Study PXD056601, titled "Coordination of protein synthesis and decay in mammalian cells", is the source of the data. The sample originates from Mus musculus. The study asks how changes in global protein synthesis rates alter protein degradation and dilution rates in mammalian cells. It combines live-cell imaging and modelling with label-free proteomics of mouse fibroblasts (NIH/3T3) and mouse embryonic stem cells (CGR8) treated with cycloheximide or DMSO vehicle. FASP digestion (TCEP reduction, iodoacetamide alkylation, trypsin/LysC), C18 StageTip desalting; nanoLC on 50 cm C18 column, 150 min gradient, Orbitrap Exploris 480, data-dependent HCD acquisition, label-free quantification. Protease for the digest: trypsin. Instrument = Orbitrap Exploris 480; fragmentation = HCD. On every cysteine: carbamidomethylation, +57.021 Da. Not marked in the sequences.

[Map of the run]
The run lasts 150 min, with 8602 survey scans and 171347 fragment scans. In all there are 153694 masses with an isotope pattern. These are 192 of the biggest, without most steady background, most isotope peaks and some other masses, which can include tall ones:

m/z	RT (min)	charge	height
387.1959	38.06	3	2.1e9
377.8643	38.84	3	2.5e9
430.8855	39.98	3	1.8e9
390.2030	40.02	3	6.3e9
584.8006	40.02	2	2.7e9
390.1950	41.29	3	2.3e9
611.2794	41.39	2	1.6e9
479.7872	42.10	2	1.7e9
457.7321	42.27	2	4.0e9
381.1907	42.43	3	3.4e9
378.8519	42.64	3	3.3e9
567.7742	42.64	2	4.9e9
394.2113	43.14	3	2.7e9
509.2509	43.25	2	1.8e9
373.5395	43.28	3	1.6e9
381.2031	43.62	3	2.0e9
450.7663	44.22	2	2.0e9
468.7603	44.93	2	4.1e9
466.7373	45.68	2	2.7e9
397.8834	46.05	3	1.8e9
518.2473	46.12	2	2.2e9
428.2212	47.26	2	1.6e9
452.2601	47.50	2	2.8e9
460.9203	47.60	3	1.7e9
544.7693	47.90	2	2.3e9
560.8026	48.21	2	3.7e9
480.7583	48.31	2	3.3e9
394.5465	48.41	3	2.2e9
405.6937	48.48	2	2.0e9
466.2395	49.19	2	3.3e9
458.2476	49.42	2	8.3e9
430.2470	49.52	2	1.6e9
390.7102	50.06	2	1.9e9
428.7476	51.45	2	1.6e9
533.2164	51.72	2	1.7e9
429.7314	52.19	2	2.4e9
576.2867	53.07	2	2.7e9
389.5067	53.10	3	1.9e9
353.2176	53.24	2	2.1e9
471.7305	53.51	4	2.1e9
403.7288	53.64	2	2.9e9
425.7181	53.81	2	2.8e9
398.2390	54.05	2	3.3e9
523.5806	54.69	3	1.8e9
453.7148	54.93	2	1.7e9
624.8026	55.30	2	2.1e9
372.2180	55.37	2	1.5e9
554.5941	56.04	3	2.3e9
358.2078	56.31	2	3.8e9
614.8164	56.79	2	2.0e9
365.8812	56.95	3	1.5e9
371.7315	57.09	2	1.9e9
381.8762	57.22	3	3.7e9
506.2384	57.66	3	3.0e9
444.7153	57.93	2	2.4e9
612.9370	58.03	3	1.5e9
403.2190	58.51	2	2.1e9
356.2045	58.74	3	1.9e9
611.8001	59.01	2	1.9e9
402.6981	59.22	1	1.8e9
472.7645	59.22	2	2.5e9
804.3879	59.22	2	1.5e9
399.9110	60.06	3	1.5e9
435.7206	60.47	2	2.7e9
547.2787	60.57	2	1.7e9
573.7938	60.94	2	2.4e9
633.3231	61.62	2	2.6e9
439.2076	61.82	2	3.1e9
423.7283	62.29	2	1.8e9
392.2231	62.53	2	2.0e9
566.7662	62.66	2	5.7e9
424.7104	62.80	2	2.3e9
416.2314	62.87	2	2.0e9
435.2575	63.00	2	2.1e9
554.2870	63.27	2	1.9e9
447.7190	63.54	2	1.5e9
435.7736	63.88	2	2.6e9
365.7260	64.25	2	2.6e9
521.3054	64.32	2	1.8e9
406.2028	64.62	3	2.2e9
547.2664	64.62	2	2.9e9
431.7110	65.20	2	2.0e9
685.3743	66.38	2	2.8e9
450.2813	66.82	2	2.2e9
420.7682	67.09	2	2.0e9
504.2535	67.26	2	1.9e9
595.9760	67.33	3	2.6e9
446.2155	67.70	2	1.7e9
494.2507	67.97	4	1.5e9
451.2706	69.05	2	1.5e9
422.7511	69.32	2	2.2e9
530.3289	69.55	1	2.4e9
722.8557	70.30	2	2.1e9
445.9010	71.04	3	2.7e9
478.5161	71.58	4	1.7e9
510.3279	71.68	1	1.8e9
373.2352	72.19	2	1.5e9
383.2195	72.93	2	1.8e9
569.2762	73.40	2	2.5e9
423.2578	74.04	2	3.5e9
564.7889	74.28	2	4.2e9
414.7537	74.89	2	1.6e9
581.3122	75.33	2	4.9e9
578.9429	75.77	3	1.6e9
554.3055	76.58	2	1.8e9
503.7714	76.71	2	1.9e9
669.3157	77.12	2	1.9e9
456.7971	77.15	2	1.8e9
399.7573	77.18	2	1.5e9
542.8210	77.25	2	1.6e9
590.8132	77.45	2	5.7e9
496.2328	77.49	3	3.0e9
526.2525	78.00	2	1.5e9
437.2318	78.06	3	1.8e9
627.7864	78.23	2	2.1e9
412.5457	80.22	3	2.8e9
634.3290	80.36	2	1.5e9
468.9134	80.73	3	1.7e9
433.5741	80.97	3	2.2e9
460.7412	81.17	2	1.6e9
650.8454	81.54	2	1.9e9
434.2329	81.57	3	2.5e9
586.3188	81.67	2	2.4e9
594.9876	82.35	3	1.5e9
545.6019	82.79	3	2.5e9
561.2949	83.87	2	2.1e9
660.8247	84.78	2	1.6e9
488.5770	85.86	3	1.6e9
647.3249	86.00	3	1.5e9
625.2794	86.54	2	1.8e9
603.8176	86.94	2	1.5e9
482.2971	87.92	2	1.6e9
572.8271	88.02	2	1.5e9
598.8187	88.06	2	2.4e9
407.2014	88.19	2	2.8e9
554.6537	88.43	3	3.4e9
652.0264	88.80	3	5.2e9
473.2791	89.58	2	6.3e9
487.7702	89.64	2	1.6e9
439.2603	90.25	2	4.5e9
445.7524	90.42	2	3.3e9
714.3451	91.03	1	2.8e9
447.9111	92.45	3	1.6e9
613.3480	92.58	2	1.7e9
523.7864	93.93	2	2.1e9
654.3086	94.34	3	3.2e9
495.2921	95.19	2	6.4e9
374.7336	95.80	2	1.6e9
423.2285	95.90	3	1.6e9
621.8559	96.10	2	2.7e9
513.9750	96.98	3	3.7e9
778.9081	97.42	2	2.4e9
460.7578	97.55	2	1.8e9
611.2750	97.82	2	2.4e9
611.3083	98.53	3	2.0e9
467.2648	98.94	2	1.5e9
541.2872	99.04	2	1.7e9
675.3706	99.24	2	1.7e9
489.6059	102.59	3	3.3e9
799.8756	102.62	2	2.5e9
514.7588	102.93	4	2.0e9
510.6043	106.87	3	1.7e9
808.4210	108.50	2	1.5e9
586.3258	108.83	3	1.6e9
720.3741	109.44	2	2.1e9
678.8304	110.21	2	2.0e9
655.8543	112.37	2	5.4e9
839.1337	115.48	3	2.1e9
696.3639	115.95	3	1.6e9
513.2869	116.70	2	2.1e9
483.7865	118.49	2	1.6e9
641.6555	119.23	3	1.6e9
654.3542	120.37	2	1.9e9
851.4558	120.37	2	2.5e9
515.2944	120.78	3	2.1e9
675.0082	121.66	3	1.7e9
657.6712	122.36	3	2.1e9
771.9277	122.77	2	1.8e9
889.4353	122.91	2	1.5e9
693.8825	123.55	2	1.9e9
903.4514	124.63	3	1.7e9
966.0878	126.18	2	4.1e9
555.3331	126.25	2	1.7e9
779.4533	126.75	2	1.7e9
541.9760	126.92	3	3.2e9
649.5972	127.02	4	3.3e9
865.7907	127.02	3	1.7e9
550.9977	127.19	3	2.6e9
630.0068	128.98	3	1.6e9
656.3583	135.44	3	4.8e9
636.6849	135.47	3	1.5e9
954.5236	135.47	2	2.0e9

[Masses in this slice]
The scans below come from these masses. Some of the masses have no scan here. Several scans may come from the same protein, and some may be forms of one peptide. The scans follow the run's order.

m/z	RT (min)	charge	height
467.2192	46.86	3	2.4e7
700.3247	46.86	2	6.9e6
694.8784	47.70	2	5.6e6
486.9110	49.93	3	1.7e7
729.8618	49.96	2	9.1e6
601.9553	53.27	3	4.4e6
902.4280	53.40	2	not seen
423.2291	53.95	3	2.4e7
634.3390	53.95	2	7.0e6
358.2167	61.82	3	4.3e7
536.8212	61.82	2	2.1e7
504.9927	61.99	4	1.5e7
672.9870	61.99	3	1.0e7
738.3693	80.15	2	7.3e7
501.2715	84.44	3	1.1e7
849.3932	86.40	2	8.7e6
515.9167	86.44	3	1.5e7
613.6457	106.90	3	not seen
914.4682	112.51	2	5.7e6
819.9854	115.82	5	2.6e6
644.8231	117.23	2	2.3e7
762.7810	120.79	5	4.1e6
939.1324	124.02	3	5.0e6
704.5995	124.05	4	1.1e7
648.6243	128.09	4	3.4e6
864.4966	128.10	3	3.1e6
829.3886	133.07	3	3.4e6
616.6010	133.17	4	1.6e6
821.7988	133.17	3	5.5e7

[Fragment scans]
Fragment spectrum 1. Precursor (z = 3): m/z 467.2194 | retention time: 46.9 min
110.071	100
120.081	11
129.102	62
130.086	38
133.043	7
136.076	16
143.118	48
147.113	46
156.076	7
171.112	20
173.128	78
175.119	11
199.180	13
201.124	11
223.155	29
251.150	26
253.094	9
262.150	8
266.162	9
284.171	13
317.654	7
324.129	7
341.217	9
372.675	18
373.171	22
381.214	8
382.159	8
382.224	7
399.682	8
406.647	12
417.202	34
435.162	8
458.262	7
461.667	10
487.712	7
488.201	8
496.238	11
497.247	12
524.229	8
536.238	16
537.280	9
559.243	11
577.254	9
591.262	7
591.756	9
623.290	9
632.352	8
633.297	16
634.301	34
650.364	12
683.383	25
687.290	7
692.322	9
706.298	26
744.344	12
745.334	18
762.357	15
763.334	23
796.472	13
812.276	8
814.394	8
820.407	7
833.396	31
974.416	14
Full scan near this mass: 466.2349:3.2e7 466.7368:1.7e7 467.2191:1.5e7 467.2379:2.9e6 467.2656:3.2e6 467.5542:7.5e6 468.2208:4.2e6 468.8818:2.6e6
Peak assignments:
110.07,immonium H
129.10,y1-18
130.09,y1-17
133.04,immonium C(cam)
147.11,y1
173.13,a2
201.12,b2
487.71,y7^2+
536.24,y8^2+
591.26,y9-18^2+
591.76,y9-17^2+
812.28,PCECHQ internal
814.39,y6
974.42,y7
Candidate: SLQPCECHQIK (very strong)
Source protein: WD repeat-containing protein 70 (Wdr70, Q3TWF6)

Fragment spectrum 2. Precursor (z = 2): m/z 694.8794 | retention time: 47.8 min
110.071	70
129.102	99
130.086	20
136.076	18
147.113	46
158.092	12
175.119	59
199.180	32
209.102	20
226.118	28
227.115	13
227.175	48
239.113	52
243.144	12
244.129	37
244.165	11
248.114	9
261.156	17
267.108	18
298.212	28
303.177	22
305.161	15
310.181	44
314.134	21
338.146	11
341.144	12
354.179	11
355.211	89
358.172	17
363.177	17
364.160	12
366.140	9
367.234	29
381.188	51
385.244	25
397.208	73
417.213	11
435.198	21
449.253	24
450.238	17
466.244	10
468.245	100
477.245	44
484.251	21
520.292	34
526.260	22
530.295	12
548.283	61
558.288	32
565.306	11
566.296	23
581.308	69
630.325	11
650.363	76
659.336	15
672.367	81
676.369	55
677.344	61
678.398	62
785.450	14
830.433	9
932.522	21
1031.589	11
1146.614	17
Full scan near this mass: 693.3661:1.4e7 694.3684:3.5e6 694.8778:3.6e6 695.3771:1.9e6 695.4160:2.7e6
Peak assignments:
129.10,y1-18
130.09,y1-17
147.11,y1
226.12,b2-17
243.14,b2
341.14,b3-17
358.17,b3
558.29,y5-17
672.37,y6
785.45,y7
932.52,y8
1031.59,y9
1146.61,y10
Candidate: NKDVFIPQDGKK (very strong)
Source protein: Cysteine--tRNA ligase, cytoplasmic (Cars1, Q9ER72)

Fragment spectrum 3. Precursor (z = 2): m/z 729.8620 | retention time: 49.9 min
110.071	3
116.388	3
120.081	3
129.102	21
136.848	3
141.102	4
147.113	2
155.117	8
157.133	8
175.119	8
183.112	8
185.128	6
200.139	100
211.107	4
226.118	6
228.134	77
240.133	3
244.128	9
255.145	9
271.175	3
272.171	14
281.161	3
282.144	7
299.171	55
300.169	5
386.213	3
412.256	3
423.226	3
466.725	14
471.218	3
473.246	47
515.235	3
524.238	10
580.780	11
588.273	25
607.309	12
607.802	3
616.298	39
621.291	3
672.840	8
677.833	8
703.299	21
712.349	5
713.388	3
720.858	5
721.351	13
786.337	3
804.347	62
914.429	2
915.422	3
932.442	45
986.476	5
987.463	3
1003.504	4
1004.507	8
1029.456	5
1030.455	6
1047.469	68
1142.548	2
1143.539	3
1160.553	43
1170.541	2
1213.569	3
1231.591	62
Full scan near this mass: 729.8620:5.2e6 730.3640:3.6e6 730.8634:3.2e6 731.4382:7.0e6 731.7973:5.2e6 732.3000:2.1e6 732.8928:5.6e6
Peak assignments:
157.13,IA-28 internal
175.12,y1
185.13,IA internal
200.14,a2
211.11,b2-17
228.13,b2
244.13,DK internal
255.15,y2-17
271.18,a3
272.17,y2
281.16,b3-18
282.14,b3-17
299.17,b3
386.21,y3
412.26,b4
466.73,y8^2+
473.25,y4
515.24,y9-18^2+
524.24,y9^2+
580.78,y10^2+
588.27,y5
616.30,y11^2+
672.84,y12^2+
703.30,y6
720.86,parent-18^2+
721.35,parent-17^2+
786.34,y7-18
804.35,y7
914.43,y8-18
915.42,y8-17
932.44,y8
986.48,b9
1029.46,y9-18
1030.46,y9-18 isotope
1047.47,y9
1142.55,y10-18
1160.55,y10
1213.57,y11-18
1231.59,y11
Candidate: NIALDKTDDSNPR (very strong)
Source protein: WD repeat-containing protein 70 (Wdr70, Q3TWF6)

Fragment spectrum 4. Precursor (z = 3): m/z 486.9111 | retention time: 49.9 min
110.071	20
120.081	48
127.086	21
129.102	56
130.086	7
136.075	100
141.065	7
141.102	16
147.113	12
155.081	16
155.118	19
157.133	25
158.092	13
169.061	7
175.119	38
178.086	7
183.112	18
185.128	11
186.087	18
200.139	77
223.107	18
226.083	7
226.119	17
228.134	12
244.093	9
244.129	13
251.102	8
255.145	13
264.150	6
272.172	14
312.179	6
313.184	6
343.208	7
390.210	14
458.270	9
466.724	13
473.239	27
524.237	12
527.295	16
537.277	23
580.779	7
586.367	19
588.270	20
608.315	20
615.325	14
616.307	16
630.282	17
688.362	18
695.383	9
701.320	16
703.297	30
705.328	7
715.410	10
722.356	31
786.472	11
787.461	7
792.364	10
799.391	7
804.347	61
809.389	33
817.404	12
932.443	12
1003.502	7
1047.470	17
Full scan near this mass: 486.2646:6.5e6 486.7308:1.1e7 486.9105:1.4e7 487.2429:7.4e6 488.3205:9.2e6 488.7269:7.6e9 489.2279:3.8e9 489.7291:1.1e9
Same neutral mass as scan 3, at another charge and at about the same time. Shared peaks include that scan's y5, y6, y7, y8, y8^2+, y9, y9^2+ and y10^2+.
Peak assignments:
158.09,y1-17
175.12,y1
200.14,a2
228.13,b2
255.15,y2-17
272.17,y2
466.72,y8^2+
524.24,y9^2+
580.78,y10^2+
588.27,y5
703.30,y6
804.35,y7
932.44,y8
1047.47,y9
Candidate: NIALDKTDDSNPR (very strong)
Source protein: WD repeat-containing protein 70 (Wdr70, Q3TWF6)
Likely co-fragmented peptide: YSNAFTNR, charge 2, m/z 486.73; its peaks: b2 251.10, y3 390.21, y4 537.28, y5 608.32, y6 722.36, y7 809.39

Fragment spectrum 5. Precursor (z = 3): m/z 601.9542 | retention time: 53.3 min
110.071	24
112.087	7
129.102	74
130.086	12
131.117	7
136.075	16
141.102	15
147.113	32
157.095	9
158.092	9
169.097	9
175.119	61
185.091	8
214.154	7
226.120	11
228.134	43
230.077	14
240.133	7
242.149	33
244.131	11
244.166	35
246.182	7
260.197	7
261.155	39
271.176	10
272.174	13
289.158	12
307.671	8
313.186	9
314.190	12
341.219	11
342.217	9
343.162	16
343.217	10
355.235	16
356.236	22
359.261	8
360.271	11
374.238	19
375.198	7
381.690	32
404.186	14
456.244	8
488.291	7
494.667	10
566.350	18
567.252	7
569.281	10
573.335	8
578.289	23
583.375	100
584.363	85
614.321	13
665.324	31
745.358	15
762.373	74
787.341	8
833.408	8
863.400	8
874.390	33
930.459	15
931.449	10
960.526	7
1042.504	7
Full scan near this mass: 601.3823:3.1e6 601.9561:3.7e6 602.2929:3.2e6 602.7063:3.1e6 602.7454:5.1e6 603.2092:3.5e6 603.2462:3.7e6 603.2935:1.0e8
Peak assignments:
112.09,immonium R-17
158.09,y1-17
175.12,y1
240.13,b2-17
343.16,APSS internal
381.69,y8^2+
578.29,y6
614.32,b5
665.32,y7
745.36,b6
762.37,y8
833.41,y9
874.39,b7
930.46,y10
1042.50,b9
Candidate: KQIEDMEPAPSSSSAAR (very strong)
Source protein: WD repeat-containing protein 70 (Wdr70, Q3TWF6)

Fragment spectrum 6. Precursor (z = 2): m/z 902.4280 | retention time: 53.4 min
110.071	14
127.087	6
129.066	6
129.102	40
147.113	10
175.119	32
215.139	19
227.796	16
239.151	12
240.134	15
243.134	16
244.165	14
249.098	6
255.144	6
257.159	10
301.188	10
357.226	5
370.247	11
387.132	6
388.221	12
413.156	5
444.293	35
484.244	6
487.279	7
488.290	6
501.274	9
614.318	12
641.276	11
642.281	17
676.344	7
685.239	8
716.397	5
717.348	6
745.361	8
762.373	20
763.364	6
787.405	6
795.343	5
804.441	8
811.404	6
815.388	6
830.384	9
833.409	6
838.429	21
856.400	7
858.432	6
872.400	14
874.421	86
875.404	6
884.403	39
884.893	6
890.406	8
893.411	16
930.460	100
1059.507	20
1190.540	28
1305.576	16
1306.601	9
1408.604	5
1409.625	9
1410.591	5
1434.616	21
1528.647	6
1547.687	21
Same neutral mass as scan 5, at another charge and at about the same time. Recurring here: scan 5's b5, b6, y1, y8, y9 and y10.
Peak assignments:
175.12,y1
239.15,b2-18
240.13,b2-17
257.16,b2
370.25,b3
614.32,b5
745.36,b6
762.37,y8
815.39,b16^2+
833.41,y9
856.40,b7-18
893.41,parent-18^2+
930.46,y10
1059.51,y11
1190.54,y12
1305.58,y13
1434.62,y14
1547.69,y15
Candidate: KQIEDMEPAPSSSSAAR (very strong)
Source protein: WD repeat-containing protein 70 (Wdr70, Q3TWF6)

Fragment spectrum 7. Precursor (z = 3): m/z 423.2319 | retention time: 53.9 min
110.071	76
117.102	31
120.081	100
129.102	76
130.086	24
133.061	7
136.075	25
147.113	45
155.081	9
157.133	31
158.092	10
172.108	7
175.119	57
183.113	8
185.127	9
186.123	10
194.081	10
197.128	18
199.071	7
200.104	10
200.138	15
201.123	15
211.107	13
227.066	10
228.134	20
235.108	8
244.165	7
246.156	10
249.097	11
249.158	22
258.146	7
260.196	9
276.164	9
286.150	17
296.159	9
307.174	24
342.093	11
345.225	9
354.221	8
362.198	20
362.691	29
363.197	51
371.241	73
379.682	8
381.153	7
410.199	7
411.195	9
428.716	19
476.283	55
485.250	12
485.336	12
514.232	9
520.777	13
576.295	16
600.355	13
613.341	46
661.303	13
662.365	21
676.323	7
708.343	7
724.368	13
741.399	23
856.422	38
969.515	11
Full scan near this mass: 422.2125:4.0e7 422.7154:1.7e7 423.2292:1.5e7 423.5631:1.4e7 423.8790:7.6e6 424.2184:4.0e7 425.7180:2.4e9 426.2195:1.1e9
Peak assignments:
110.07,immonium H
157.13,AL-28 internal
158.09,y1-17
172.11,QA-28 internal
175.12,y1
183.11,LS-18 internal
185.13,AL internal
200.10,QA internal
200.14,a2
201.12,LS internal
211.11,b2-17
228.13,b2
276.16,y2
307.17,y5^2+
362.20,y6-18^2+
362.69,y6-17^2+
363.20,y3
381.15,DQH internal
428.72,y7^2+
476.28,y4
520.78,y9^2+
576.30,y10-17^2+
613.34,y5
724.37,y6-17
741.40,y6
856.42,y7
969.52,y8
Candidate: VQALDQHLSTR (strong)
Source protein: Cysteine--tRNA ligase, cytoplasmic (Cars1, Q9ER72)

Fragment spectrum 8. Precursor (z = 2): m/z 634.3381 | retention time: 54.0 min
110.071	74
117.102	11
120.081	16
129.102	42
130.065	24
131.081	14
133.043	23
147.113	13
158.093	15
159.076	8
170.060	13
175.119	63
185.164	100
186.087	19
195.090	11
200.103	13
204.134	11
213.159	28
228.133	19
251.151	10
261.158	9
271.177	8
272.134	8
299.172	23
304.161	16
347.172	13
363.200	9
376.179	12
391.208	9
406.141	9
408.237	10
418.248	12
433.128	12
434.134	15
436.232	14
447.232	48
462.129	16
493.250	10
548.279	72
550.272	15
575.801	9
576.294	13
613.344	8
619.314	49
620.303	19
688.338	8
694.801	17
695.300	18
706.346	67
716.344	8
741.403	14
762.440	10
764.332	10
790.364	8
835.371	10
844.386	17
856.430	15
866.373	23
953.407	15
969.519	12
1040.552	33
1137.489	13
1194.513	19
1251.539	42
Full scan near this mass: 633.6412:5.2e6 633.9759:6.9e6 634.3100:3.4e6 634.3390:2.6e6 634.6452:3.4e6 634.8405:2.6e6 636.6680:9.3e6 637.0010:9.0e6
Same neutral mass as scan 7, in a different charge state and at about the same time. Recurring here: scan 7's b2, y1, y3, y5, y6, y7 and y8.
Peak assignments:
110.07,immonium H
158.09,y1-17
175.12,y1
228.13,b2
271.18,a3
299.17,b3
363.20,y3
575.80,y10-18^2+
576.29,y10-17^2+
613.34,y5
741.40,y6
856.43,y7
969.52,y8
1040.55,y9
Candidate: VQALDQHLSTR (very strong)
Source protein: Cysteine--tRNA ligase, cytoplasmic (Cars1, Q9ER72)
Likely co-fragmented peptide: VLGQLHGGPSSCSATGTNR, charge 3, m/z 633.64; its peaks: b2 213.16, y4 447.23, y5 548.28, y6 619.31, y7 706.35, y12 1194.51, y13 1251.54

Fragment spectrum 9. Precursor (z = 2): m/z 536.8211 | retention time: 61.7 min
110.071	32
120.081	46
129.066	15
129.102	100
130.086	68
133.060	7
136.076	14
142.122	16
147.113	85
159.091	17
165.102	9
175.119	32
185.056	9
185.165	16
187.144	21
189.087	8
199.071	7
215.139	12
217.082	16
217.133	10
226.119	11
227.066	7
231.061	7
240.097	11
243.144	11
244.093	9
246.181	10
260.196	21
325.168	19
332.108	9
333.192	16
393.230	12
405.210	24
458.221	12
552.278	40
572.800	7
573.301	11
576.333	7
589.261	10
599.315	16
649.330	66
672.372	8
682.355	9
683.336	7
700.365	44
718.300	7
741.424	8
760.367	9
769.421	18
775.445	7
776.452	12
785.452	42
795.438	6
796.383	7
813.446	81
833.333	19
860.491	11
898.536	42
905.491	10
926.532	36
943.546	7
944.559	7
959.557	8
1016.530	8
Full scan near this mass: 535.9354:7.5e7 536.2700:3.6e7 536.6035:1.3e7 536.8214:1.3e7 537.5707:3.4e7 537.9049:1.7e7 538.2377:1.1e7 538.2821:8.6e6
Peak assignments:
129.10,y1-18
130.09,y1-17
147.11,y1
185.17,a2
260.20,y2
599.32,b5
672.37,a6
682.36,b6-18
683.34,b6-17
700.37,b6
785.45,a7
795.44,b7-18
813.45,b7
860.49,y7
898.54,a8
926.53,b8
959.56,y8
Candidate: LVDRDTLLK (very strong)
Source protein: Cysteine--tRNA ligase, cytoplasmic (Cars1, Q9ER72)

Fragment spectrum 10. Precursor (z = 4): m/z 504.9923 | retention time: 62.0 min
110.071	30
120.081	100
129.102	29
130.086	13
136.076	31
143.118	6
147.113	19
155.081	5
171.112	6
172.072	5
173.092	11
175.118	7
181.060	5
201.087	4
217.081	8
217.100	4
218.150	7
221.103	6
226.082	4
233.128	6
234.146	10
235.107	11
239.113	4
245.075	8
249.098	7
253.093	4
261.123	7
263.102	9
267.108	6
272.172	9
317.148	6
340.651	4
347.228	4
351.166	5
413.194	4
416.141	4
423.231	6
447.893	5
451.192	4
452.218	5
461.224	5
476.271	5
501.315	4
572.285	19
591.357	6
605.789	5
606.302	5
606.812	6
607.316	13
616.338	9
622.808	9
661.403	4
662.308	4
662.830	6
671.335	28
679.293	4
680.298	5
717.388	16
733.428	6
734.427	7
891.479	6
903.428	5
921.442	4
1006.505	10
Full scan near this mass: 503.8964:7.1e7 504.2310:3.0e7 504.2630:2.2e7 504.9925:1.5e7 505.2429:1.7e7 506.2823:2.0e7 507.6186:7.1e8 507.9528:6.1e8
Peak assignments:
110.07,immonium H
120.08,immonium F
129.10,y1-18
130.09,y1-17
143.12,GL-28 internal
147.11,y1
171.11,GL internal
172.07,NG internal
217.08,DT internal
221.10,TH-18 internal
234.15,y2
235.11,a2
239.11,TH internal
245.08,DE internal
253.09,HD internal
263.10,b2
347.23,y3
416.14,DENG internal
447.89,y12^3+
451.19,PTHD internal
476.27,y4
572.29,y10^2+
622.81,y11^2+
671.34,y12^2+
891.48,y8
1006.51,y9
Candidate: FDENGLPTHDTEGKELSK (very strong)
Source protein: Cysteine--tRNA ligase, cytoplasmic (Cars1, Q9ER72)

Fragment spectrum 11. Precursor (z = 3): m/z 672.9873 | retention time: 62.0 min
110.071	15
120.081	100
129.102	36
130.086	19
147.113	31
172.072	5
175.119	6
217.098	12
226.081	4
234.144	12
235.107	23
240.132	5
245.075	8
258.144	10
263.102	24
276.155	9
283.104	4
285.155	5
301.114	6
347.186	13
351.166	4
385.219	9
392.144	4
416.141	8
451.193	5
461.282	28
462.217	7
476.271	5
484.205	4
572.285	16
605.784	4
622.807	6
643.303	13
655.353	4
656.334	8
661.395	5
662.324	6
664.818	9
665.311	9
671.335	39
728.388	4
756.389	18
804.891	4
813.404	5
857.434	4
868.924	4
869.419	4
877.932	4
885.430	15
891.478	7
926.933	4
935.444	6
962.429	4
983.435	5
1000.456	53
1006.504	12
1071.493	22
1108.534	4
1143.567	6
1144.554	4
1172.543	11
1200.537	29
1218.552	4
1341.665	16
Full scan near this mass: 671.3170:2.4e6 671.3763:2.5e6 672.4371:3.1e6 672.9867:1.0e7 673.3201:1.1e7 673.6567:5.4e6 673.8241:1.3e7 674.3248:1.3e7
The same neutral mass as scan 10, in a different charge state and at about the same time. Shared peaks include that scan's y1, y2, y4, y8, y9, y10^2+, y11^2+ and y12^2+.
Peak assignments:
110.07,immonium H
120.08,immonium F
129.10,y1-18
130.09,y1-17
147.11,y1
172.07,NG internal
234.14,y2
235.11,a2
240.13,KE-18 internal
245.08,DE internal
258.14,KE internal
263.10,b2
283.10,ENG-18 internal
285.16,NGL internal
301.11,ENG internal
392.14,b3
416.14,DENG internal
451.19,PTHD internal
476.27,y4
572.29,y10^2+
622.81,y11^2+
662.32,y12-18^2+
671.34,y12^2+
756.39,y14^2+
804.89,y15-17^2+
813.40,y15^2+
868.92,y16-18^2+
869.42,y16-17^2+
877.93,y16^2+
891.48,y8
935.44,y17^2+
1006.50,y9
1143.57,y10
1341.67,y12
Candidate: FDENGLPTHDTEGKELSK (very strong)
Source protein: Cysteine--tRNA ligase, cytoplasmic (Cars1, Q9ER72)

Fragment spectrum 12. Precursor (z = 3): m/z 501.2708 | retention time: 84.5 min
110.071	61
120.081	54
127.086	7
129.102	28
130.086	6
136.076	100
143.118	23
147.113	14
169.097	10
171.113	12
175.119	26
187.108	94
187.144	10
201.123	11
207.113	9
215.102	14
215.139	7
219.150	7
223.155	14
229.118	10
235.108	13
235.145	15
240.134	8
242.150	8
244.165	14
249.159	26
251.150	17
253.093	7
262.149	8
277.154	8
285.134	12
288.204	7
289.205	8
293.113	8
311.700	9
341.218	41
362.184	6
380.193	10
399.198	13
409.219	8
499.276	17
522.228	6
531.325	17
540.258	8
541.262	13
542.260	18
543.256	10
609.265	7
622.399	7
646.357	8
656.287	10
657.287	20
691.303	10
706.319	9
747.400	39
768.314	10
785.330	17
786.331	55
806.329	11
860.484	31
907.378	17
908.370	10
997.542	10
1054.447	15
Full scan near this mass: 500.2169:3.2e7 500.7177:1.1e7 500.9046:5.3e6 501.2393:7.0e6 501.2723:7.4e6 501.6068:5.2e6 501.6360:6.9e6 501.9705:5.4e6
Peak assignments:
110.07,immonium H
136.08,immonium Y
175.12,y1
235.15,a2
362.18,EIH-18 internal
380.19,EIH internal
499.28,y9^2+
531.33,y5
543.26,YEIH internal
646.36,y6
747.40,y7
860.48,y8
997.54,y9
Candidate: VYEIHITDASVVR (very strong)
Source protein: WD repeat-containing protein 70 (Wdr70, Q3TWF6)

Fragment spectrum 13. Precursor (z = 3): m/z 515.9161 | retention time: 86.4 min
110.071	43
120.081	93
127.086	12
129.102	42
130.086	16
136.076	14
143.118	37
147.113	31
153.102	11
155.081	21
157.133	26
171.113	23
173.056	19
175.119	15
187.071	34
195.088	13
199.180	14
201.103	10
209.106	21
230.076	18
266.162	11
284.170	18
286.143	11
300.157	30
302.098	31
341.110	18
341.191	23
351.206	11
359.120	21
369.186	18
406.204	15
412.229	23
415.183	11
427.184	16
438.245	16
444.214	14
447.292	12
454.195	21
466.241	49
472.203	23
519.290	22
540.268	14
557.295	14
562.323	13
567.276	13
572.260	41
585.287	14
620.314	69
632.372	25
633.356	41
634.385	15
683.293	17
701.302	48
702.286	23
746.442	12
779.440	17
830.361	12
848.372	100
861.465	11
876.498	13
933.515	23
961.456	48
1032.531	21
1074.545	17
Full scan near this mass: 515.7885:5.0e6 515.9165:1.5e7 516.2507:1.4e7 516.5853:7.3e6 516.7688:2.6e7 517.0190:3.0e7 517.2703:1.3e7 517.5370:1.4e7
Peak assignments:
110.07,immonium H
120.08,immonium F
129.10,y1-18
130.09,y1-17
143.12,a2
147.11,y1
153.10,b2-18
171.11,b2
173.06,GD internal
187.07,GE internal
195.09,GH internal
230.08,GDG internal
266.16,y2-18
284.17,y2
286.14,b3
300.16,GEL internal
302.10,DGE internal
341.19,y3
359.12,GDGE internal
412.23,y4
415.18,DGEL internal
454.20,b5-18
472.20,b5
557.30,a6
567.28,b6-18
572.26,y5
585.29,b6
683.29,y6-18
701.30,y6
830.36,y7-18
848.37,y7
961.46,y8
1074.55,y9
Candidate: LGDGELLFECAGHK (very strong)
Source protein: Angio-associated migratory cell protein (Aamp, J3QN89)
Likely co-fragmented peptide: AHSGLPGPMALGNDLADKATK, charge 4, m/z 516.77; its peaks: y4 447.29, b5 466.24, b7 620.31, y6 633.36, y7 746.44, y8 861.47, b11 1032.53

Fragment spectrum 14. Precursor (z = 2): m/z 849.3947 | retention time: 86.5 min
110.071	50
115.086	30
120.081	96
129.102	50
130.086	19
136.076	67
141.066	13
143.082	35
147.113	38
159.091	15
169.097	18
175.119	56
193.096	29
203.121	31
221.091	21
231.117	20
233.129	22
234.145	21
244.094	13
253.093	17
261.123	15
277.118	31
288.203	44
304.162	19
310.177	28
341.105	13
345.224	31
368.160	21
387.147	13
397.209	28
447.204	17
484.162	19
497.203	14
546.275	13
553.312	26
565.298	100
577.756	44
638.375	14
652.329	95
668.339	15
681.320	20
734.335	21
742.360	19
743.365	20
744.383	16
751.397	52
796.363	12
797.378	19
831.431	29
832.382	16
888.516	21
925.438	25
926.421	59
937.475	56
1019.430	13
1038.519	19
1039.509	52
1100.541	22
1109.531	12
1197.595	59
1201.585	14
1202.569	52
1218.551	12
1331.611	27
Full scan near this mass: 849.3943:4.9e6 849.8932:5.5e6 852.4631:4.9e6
Peak assignments:
115.09,a2
129.10,y1-18
130.09,y1-17
136.08,immonium Y
143.08,b2
147.11,y1
159.09,immonium W
234.15,y2
387.15,b4
397.21,y3
447.20,PYW internal
546.28,PYWV internal
565.30,y5
652.33,y6
751.40,y7
937.48,y8
1100.54,y9
1197.60,y10
Candidate: AAEDNPYWVSPAYSK (very strong)
Source protein: WD repeat-containing protein 70 (Wdr70, Q3TWF6)

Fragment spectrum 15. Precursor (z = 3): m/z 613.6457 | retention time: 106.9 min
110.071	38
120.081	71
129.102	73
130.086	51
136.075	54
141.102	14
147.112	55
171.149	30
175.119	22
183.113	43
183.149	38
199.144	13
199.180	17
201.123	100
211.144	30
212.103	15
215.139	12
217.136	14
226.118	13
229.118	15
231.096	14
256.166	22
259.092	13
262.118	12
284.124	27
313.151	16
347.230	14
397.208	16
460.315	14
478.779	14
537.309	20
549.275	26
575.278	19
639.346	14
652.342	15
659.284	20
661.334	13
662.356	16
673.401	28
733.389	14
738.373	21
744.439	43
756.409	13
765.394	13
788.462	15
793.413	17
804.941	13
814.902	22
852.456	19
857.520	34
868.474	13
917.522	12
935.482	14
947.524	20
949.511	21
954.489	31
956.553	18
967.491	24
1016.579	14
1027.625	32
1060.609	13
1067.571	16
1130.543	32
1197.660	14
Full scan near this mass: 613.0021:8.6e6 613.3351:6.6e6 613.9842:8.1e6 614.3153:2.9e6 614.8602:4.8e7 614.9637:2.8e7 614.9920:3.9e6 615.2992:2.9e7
Peak assignments:
120.08,immonium F
129.10,y1-18
130.09,y1-17
136.08,immonium Y
147.11,y1
183.15,a2
211.14,b2
284.12,PGE internal
397.21,y3
639.35,y5
659.28,PPGEMF internal
814.90,y14^2+
954.49,y8
1067.57,y9
Candidate: IPPGEMFLSEVNKYSK (strong)
Source protein: a variant or close relative of Cysteine--tRNA ligase, cytoplasmic (Cars1, Q9ER72)
Likely co-fragmented peptide: EVPNTVHLMQLDITVK, charge 3, m/z 613.00; its peaks: b2 229.12, y3 347.23, y4 460.32, y8 947.52, y9 1060.61, y10 1197.66

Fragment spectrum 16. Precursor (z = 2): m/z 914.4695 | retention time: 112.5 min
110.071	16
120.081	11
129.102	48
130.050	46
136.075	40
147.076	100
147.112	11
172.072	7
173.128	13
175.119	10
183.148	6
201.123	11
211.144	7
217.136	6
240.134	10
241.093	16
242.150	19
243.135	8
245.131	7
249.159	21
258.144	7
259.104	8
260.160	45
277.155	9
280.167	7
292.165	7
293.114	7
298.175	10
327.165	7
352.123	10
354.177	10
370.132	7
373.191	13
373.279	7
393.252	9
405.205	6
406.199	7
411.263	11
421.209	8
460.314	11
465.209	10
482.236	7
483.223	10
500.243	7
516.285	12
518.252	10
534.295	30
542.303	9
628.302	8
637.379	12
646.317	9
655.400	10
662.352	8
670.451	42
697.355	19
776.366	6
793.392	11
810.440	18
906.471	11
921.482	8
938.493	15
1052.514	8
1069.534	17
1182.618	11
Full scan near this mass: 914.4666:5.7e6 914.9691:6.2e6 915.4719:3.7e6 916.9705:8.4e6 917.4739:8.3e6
Peak assignments:
130.05,y1-17
136.08,immonium Y
147.08,y1
172.07,NG internal
173.13,SL-28 internal
201.12,SL internal
217.14,ML-28 internal
240.13,KE-18 internal
241.09,NGS-18 internal
242.15,y2-18
243.14,y2-17
245.13,ML internal
249.16,a2
258.14,KE internal
259.10,NGS internal
260.16,y2
277.16,b2
292.17,YK internal
293.11,EY internal
373.19,LQM internal
406.20,EYL internal
421.21,YKE internal
500.24,y5-18
516.29,b4-18
518.25,y5
534.30,b4
628.30,y6-18
646.32,y6
697.36,b5
776.37,b13-17^2+
810.44,b6
921.48,b7-17
938.49,b7
1052.51,b8-17
1069.53,b8
1182.62,b9
Candidate: LYKEYLQMLQNGSLQ (very strong)
Source protein: Cysteine--tRNA ligase, cytoplasmic (Cars1, Q9ER72)

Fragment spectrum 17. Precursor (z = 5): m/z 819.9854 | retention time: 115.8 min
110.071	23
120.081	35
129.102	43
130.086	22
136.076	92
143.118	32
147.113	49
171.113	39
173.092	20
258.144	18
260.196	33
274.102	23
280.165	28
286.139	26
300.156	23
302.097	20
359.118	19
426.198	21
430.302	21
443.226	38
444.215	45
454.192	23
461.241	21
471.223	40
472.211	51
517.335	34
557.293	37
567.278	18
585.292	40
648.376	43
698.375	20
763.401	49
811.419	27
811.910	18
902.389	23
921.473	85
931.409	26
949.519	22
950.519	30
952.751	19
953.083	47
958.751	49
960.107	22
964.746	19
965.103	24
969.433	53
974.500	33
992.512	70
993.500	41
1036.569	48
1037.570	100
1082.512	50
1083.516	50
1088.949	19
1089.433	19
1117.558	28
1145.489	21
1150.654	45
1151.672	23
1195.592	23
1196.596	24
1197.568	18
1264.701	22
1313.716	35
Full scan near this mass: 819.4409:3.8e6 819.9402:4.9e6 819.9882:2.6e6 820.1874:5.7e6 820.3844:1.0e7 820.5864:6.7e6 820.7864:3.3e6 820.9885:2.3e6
Against scan 13, this peptide measures about 2550.16 Da heavier. Recurring here: scan 13's b2, b3, b5, b6 and y1.
Peak assignments:
110.07,immonium H
120.08,immonium F
129.10,y1-18
130.09,y1-17
143.12,a2
147.11,y1
171.11,b2
258.14,a3
260.20,y2
274.10,TGD internal
286.14,b3
300.16,GEL internal
302.10,DGE internal
359.12,GDGE internal
430.30,y4
454.19,b5-18
461.24,y9^2+
472.21,b5
517.34,y5
557.29,a6
567.28,b6-18
585.29,b6
648.38,y6
698.38,b7
763.40,y7
921.47,y9
964.75,b27^3+
974.50,b9
992.51,y10
Candidate: LGDGELLFECAGHKDSVTCAGFSHDSTLVATGDMSGLLK (strong)
Source protein: Angio-associated migratory cell protein (Aamp, J3QN89)

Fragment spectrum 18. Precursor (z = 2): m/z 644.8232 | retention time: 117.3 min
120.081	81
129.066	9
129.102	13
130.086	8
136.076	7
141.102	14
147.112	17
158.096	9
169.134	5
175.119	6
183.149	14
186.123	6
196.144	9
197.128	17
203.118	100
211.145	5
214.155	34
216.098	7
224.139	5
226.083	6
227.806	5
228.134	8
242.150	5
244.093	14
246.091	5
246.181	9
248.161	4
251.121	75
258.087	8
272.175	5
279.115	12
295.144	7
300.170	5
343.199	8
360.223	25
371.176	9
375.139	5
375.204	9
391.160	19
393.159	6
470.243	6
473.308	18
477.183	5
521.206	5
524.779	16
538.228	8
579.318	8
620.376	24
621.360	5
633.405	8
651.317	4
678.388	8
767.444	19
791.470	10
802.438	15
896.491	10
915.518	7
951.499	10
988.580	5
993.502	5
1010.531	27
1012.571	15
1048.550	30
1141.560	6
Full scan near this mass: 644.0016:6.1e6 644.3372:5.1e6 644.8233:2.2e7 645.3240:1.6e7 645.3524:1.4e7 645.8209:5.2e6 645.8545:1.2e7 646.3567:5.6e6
Peak assignments:
120.08,immonium F
129.10,y1-18
130.09,y1-17
147.11,y1
246.18,y2
251.12,a2
279.12,b2
343.20,y3-17
360.22,y3
375.20,FLN internal
391.16,NEF internal
393.16,b3
473.31,y4
538.23,NEFF internal
620.38,y5
767.44,y6
896.49,y7
993.50,y8-17
1010.53,y8
1141.56,y9
Candidate: FMNEFFLNVK (very strong)
Source protein: Cysteine--tRNA ligase, cytoplasmic (Cars1, Q9ER72)
Likely co-fragmented peptide: QIPCIVSMLTK, charge 2, m/z 645.35; its peaks: b2 242.15, y2 248.16, y5 579.32, y6 678.39, y7 791.47, y8 951.50, y9 1048.55

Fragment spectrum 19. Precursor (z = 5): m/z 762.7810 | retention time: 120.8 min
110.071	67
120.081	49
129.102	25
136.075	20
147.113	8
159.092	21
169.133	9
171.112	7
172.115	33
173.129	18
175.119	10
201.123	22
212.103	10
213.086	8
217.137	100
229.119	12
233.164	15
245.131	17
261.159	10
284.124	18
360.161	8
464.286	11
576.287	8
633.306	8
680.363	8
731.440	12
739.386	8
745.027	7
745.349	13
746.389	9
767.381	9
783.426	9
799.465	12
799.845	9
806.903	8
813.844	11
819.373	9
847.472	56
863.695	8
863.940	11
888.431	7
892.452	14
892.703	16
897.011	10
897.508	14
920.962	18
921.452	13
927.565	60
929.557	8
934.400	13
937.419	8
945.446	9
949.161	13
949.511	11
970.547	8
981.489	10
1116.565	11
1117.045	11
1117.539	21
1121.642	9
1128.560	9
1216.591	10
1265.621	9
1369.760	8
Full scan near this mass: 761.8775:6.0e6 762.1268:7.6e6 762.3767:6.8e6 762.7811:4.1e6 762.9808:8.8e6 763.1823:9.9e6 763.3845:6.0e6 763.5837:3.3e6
Peak assignments:
110.07,immonium H
120.08,immonium F
129.10,y1-18
136.08,immonium Y
147.11,y1
173.13,SL-28 internal
201.12,SL internal
212.10,PN internal
217.14,a2
229.12,LD internal
245.13,b2
360.16,b3
464.29,y8^2+
731.44,y6
847.47,y15^2+
897.01,y16^2+
897.51,y16^2+ isotope
927.57,y8
970.55,y17^2+
1121.64,y10
1369.76,y12
Candidate: MLDSGADYLHLDVMDGHFVPNITFGHPVVESLRK (strong)
Source protein: Ribulose-phosphate 3-epimerase (Rpe, Q8VEE0)

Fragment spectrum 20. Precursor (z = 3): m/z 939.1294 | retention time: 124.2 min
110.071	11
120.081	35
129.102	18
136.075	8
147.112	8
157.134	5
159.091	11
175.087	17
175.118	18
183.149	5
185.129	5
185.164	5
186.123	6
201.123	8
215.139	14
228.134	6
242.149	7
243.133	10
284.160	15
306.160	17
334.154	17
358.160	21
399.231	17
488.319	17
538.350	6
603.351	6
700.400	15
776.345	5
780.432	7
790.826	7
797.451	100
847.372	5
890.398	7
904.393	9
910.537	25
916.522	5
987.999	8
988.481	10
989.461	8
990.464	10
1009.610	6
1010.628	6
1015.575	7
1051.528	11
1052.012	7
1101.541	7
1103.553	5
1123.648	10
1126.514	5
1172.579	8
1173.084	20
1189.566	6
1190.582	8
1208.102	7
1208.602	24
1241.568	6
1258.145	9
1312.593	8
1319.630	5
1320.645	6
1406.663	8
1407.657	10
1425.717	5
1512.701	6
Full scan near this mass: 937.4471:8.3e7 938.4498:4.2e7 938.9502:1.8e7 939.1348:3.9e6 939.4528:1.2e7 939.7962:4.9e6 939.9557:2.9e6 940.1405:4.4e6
Peak assignments:
110.07,immonium H
120.08,immonium F
157.13,AL-28 internal
159.09,immonium W
175.12,y1
185.13,AL internal
186.12,y3-18^2+
215.14,LT internal
228.13,LN internal
306.16,a2
334.15,b2
399.23,y7^2+
488.32,y4
603.35,y5
700.40,y6
780.43,y7-17
797.45,y7
910.54,y8
1009.61,y9
1103.55,y19-18^2+
1123.65,y10
Candidate: FWEEEFHKDMEALNVLPPDVLTR (strong)
Source protein: Cysteine--tRNA ligase, cytoplasmic (Cars1, Q9ER72)

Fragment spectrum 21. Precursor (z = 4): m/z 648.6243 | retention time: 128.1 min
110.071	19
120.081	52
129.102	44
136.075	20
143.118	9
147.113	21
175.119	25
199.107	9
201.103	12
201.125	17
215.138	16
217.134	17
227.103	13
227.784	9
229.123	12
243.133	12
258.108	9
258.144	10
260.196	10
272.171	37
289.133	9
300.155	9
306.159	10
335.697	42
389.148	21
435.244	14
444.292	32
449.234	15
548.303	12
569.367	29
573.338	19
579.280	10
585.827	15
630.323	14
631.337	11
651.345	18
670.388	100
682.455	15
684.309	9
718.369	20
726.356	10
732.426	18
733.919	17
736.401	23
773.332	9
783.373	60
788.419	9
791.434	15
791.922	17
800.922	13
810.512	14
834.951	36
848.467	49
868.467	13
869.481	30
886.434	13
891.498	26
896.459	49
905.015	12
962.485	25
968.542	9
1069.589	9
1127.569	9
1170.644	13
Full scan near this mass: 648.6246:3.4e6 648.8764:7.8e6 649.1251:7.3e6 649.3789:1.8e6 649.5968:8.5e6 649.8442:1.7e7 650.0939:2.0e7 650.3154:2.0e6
Peak assignments:
175.12,y1
300.16,DAL internal
335.70,y6^2+
444.29,y4
569.37,b5
573.34,y5
670.39,y6
682.46,b6
733.92,y13^2+
791.43,y14^2+
810.51,b7
834.95,y15^2+
848.47,b15^2+
891.50,y16^2+
905.02,b16^2+
Candidate: KVLEVLQLSDALRDDILPELGVR (very strong)
Source protein: Cysteine--tRNA ligase, cytoplasmic (Cars1, Q9ER72)
Likely co-fragmented peptide: VIHDNFGIVEGLMTTVHAITATQK, charge 4, m/z 649.59; its peaks: y1 147.11, y5 548.30, b6 726.36, y7 732.43, y8 869.48, b8 896.46, y11 1170.64

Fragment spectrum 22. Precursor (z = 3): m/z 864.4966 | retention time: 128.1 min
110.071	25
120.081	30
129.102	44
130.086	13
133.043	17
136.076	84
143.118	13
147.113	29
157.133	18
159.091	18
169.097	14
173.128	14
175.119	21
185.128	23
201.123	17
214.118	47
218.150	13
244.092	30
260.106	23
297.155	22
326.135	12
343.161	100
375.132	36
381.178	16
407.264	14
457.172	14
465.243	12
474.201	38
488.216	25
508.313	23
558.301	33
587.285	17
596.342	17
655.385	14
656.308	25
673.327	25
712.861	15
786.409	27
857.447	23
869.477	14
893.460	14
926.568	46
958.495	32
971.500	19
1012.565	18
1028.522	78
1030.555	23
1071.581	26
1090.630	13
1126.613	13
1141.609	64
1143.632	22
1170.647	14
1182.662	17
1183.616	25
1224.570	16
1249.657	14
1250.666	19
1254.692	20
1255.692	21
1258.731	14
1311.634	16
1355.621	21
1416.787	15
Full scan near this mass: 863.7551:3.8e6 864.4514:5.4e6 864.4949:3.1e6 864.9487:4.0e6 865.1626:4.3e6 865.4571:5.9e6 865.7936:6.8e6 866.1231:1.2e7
Peak assignments:
175.12,y1
655.39,b12^2+
1126.61,y10
1182.66,y21^2+
Candidate: KVLEVLQLSDALRDDILPELGVR (weak)
Source protein: Cysteine--tRNA ligase, cytoplasmic (Cars1, Q9ER72), if the peptide is right
Likely co-fragmented peptide: VNEMIIGGGMAFTFLK, charge 2, m/z 864.45; its peaks: y1 147.11, b2 214.12, b3 343.16, y3 407.26, b4 474.20, y4 508.31, b5 587.29, y9 971.50, y10 1028.52, y11 1141.61, y12 1254.69

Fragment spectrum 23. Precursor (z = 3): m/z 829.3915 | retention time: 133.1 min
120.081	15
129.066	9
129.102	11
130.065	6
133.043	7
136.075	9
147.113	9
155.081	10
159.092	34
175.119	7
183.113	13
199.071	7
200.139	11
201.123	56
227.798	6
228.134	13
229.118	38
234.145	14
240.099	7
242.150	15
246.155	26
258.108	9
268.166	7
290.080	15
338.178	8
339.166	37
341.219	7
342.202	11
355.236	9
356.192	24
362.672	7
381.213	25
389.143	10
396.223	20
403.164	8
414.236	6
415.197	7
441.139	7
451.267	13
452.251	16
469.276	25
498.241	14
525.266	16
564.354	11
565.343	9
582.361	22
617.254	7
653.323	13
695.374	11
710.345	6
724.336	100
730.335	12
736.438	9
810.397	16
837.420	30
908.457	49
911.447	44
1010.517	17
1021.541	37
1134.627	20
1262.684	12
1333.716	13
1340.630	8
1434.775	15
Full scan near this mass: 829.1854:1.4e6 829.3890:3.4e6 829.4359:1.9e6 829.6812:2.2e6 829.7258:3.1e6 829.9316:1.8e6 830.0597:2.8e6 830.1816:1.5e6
Peak assignments:
120.08,immonium F
129.10,y1-18
147.11,y1
159.09,immonium W
201.12,a2
229.12,b2
234.15,y2
342.20,b3
381.21,y3
389.14,SDW internal
415.20,DWL internal
695.37,y6
730.34,b6
810.40,y7
911.45,y8
1010.52,y9
1340.63,y13
Candidate: DLLSDWLDSTGGSEVTDNSIFSK (very strong)
Source protein: Cysteine--tRNA ligase, cytoplasmic (Cars1, Q9ER72)

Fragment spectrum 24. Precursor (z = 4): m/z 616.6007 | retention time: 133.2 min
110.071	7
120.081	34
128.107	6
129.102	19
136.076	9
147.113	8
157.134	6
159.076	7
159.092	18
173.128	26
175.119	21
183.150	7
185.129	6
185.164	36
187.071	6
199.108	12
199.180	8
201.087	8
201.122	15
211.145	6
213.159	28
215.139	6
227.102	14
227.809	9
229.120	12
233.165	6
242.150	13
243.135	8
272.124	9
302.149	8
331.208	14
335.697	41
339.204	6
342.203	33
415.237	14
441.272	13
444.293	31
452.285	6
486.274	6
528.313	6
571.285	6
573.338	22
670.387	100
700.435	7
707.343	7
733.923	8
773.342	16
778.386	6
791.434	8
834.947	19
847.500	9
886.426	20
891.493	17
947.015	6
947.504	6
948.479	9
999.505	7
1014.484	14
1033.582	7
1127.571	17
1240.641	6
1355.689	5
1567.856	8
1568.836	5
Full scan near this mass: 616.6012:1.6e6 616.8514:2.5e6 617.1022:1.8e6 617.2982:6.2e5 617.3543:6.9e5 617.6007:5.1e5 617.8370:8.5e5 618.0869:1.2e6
Compared with scan 21, this peptide measures about 128.09 Da lighter. Shared peaks include scan 21's y4, y5, y6, y6^2+, y13^2+, y14^2+, y15^2+ and y16^2+. Shifted by that mass: scan 21's b5 to 441.27 (b4 here).
Peak assignments:
157.13,AL-28 internal
159.08,DA-28 internal
173.13,LS-28 internal
175.12,y1
183.15,LP-28 internal
185.13,AL internal
185.16,a2
187.07,DA internal
199.11,PE-28 internal
201.12,LS internal
211.15,LP internal
213.16,b2
215.14,LE-28 internal
227.10,PE internal
229.12,EV internal
242.15,LQ internal
243.14,LE internal
331.21,y3
335.70,y6^2+
342.20,b3
441.27,b4
444.29,y4
573.34,y5
670.39,y6
733.92,y13^2+
791.43,y14^2+
834.95,y15^2+
891.49,y16^2+
947.02,y17-17^2+
Candidate: VLEVLQLSDALRDDILPELGVR (very strong)
Source protein: Cysteine--tRNA ligase, cytoplasmic (Cars1, Q9ER72)

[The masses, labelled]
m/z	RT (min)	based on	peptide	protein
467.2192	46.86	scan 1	SLQPCECHQIK	Wdr70
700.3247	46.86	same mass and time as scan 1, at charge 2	SLQPCECHQIK	Wdr70
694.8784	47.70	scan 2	NKDVFIPQDGKK	Cars1
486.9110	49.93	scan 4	NIALDKTDDSNPR	Wdr70
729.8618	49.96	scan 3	NIALDKTDDSNPR	Wdr70
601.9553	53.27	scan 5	KQIEDMEPAPSSSSAAR	Wdr70
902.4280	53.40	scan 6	KQIEDMEPAPSSSSAAR	Wdr70
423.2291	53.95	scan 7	VQALDQHLSTR	Cars1
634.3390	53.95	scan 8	VQALDQHLSTR	Cars1
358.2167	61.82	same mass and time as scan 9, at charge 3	LVDRDTLLK	Cars1
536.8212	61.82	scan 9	LVDRDTLLK	Cars1
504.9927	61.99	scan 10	FDENGLPTHDTEGKELSK	Cars1
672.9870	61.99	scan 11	FDENGLPTHDTEGKELSK	Cars1
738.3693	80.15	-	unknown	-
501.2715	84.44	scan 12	VYEIHITDASVVR	Wdr70
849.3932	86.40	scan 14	AAEDNPYWVSPAYSK	Wdr70
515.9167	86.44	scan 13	LGDGELLFECAGHK	Aamp
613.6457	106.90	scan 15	IPPGEMFLSEVNKYSK	a variant or close relative of Cars1
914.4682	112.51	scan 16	LYKEYLQMLQNGSLQ	Cars1
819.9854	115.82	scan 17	LGDGELLFECAGHKDSVTCAGFSHDSTLVATGDMSGLLK	Aamp
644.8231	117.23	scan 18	FMNEFFLNVK	Cars1
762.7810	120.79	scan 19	MLDSGADYLHLDVMDGHFVPNITFGHPVVESLRK	Rpe
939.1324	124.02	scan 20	FWEEEFHKDMEALNVLPPDVLTR	Cars1
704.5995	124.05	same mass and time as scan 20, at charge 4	FWEEEFHKDMEALNVLPPDVLTR	Cars1
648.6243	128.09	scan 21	KVLEVLQLSDALRDDILPELGVR	Cars1
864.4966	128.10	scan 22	KVLEVLQLSDALRDDILPELGVR (uncertain)	Cars1, if the peptide is right
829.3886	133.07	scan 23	DLLSDWLDSTGGSEVTDNSIFSK	Cars1
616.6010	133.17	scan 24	VLEVLQLSDALRDDILPELGVR	Cars1
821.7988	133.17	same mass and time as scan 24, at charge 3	VLEVLQLSDALRDDILPELGVR	Cars1

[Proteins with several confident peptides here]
- Scans 1, 3, 4, 5, 6, 12 and 14: 5 peptides of WD repeat-containing protein 70 (Wdr70, Q3TWF6). These scans cover residues 75-91, 226-236, 467-479, 594-606 and 615-629 of its 657 residues.
- Scans 2, 7, 8, 9, 10, 11, 15, 16, 18, 20, 21, 23 and 24: 11 peptides of Cysteine--tRNA ligase, cytoplasmic (Cars1, Q9ER72) or of its close relatives. Scan 22 may belong here too.
- Scans 13 and 17: 2 peptides of Angio-associated migratory cell protein (Aamp, J3QN89). These scans cover residues 123-161 of its 436 residues.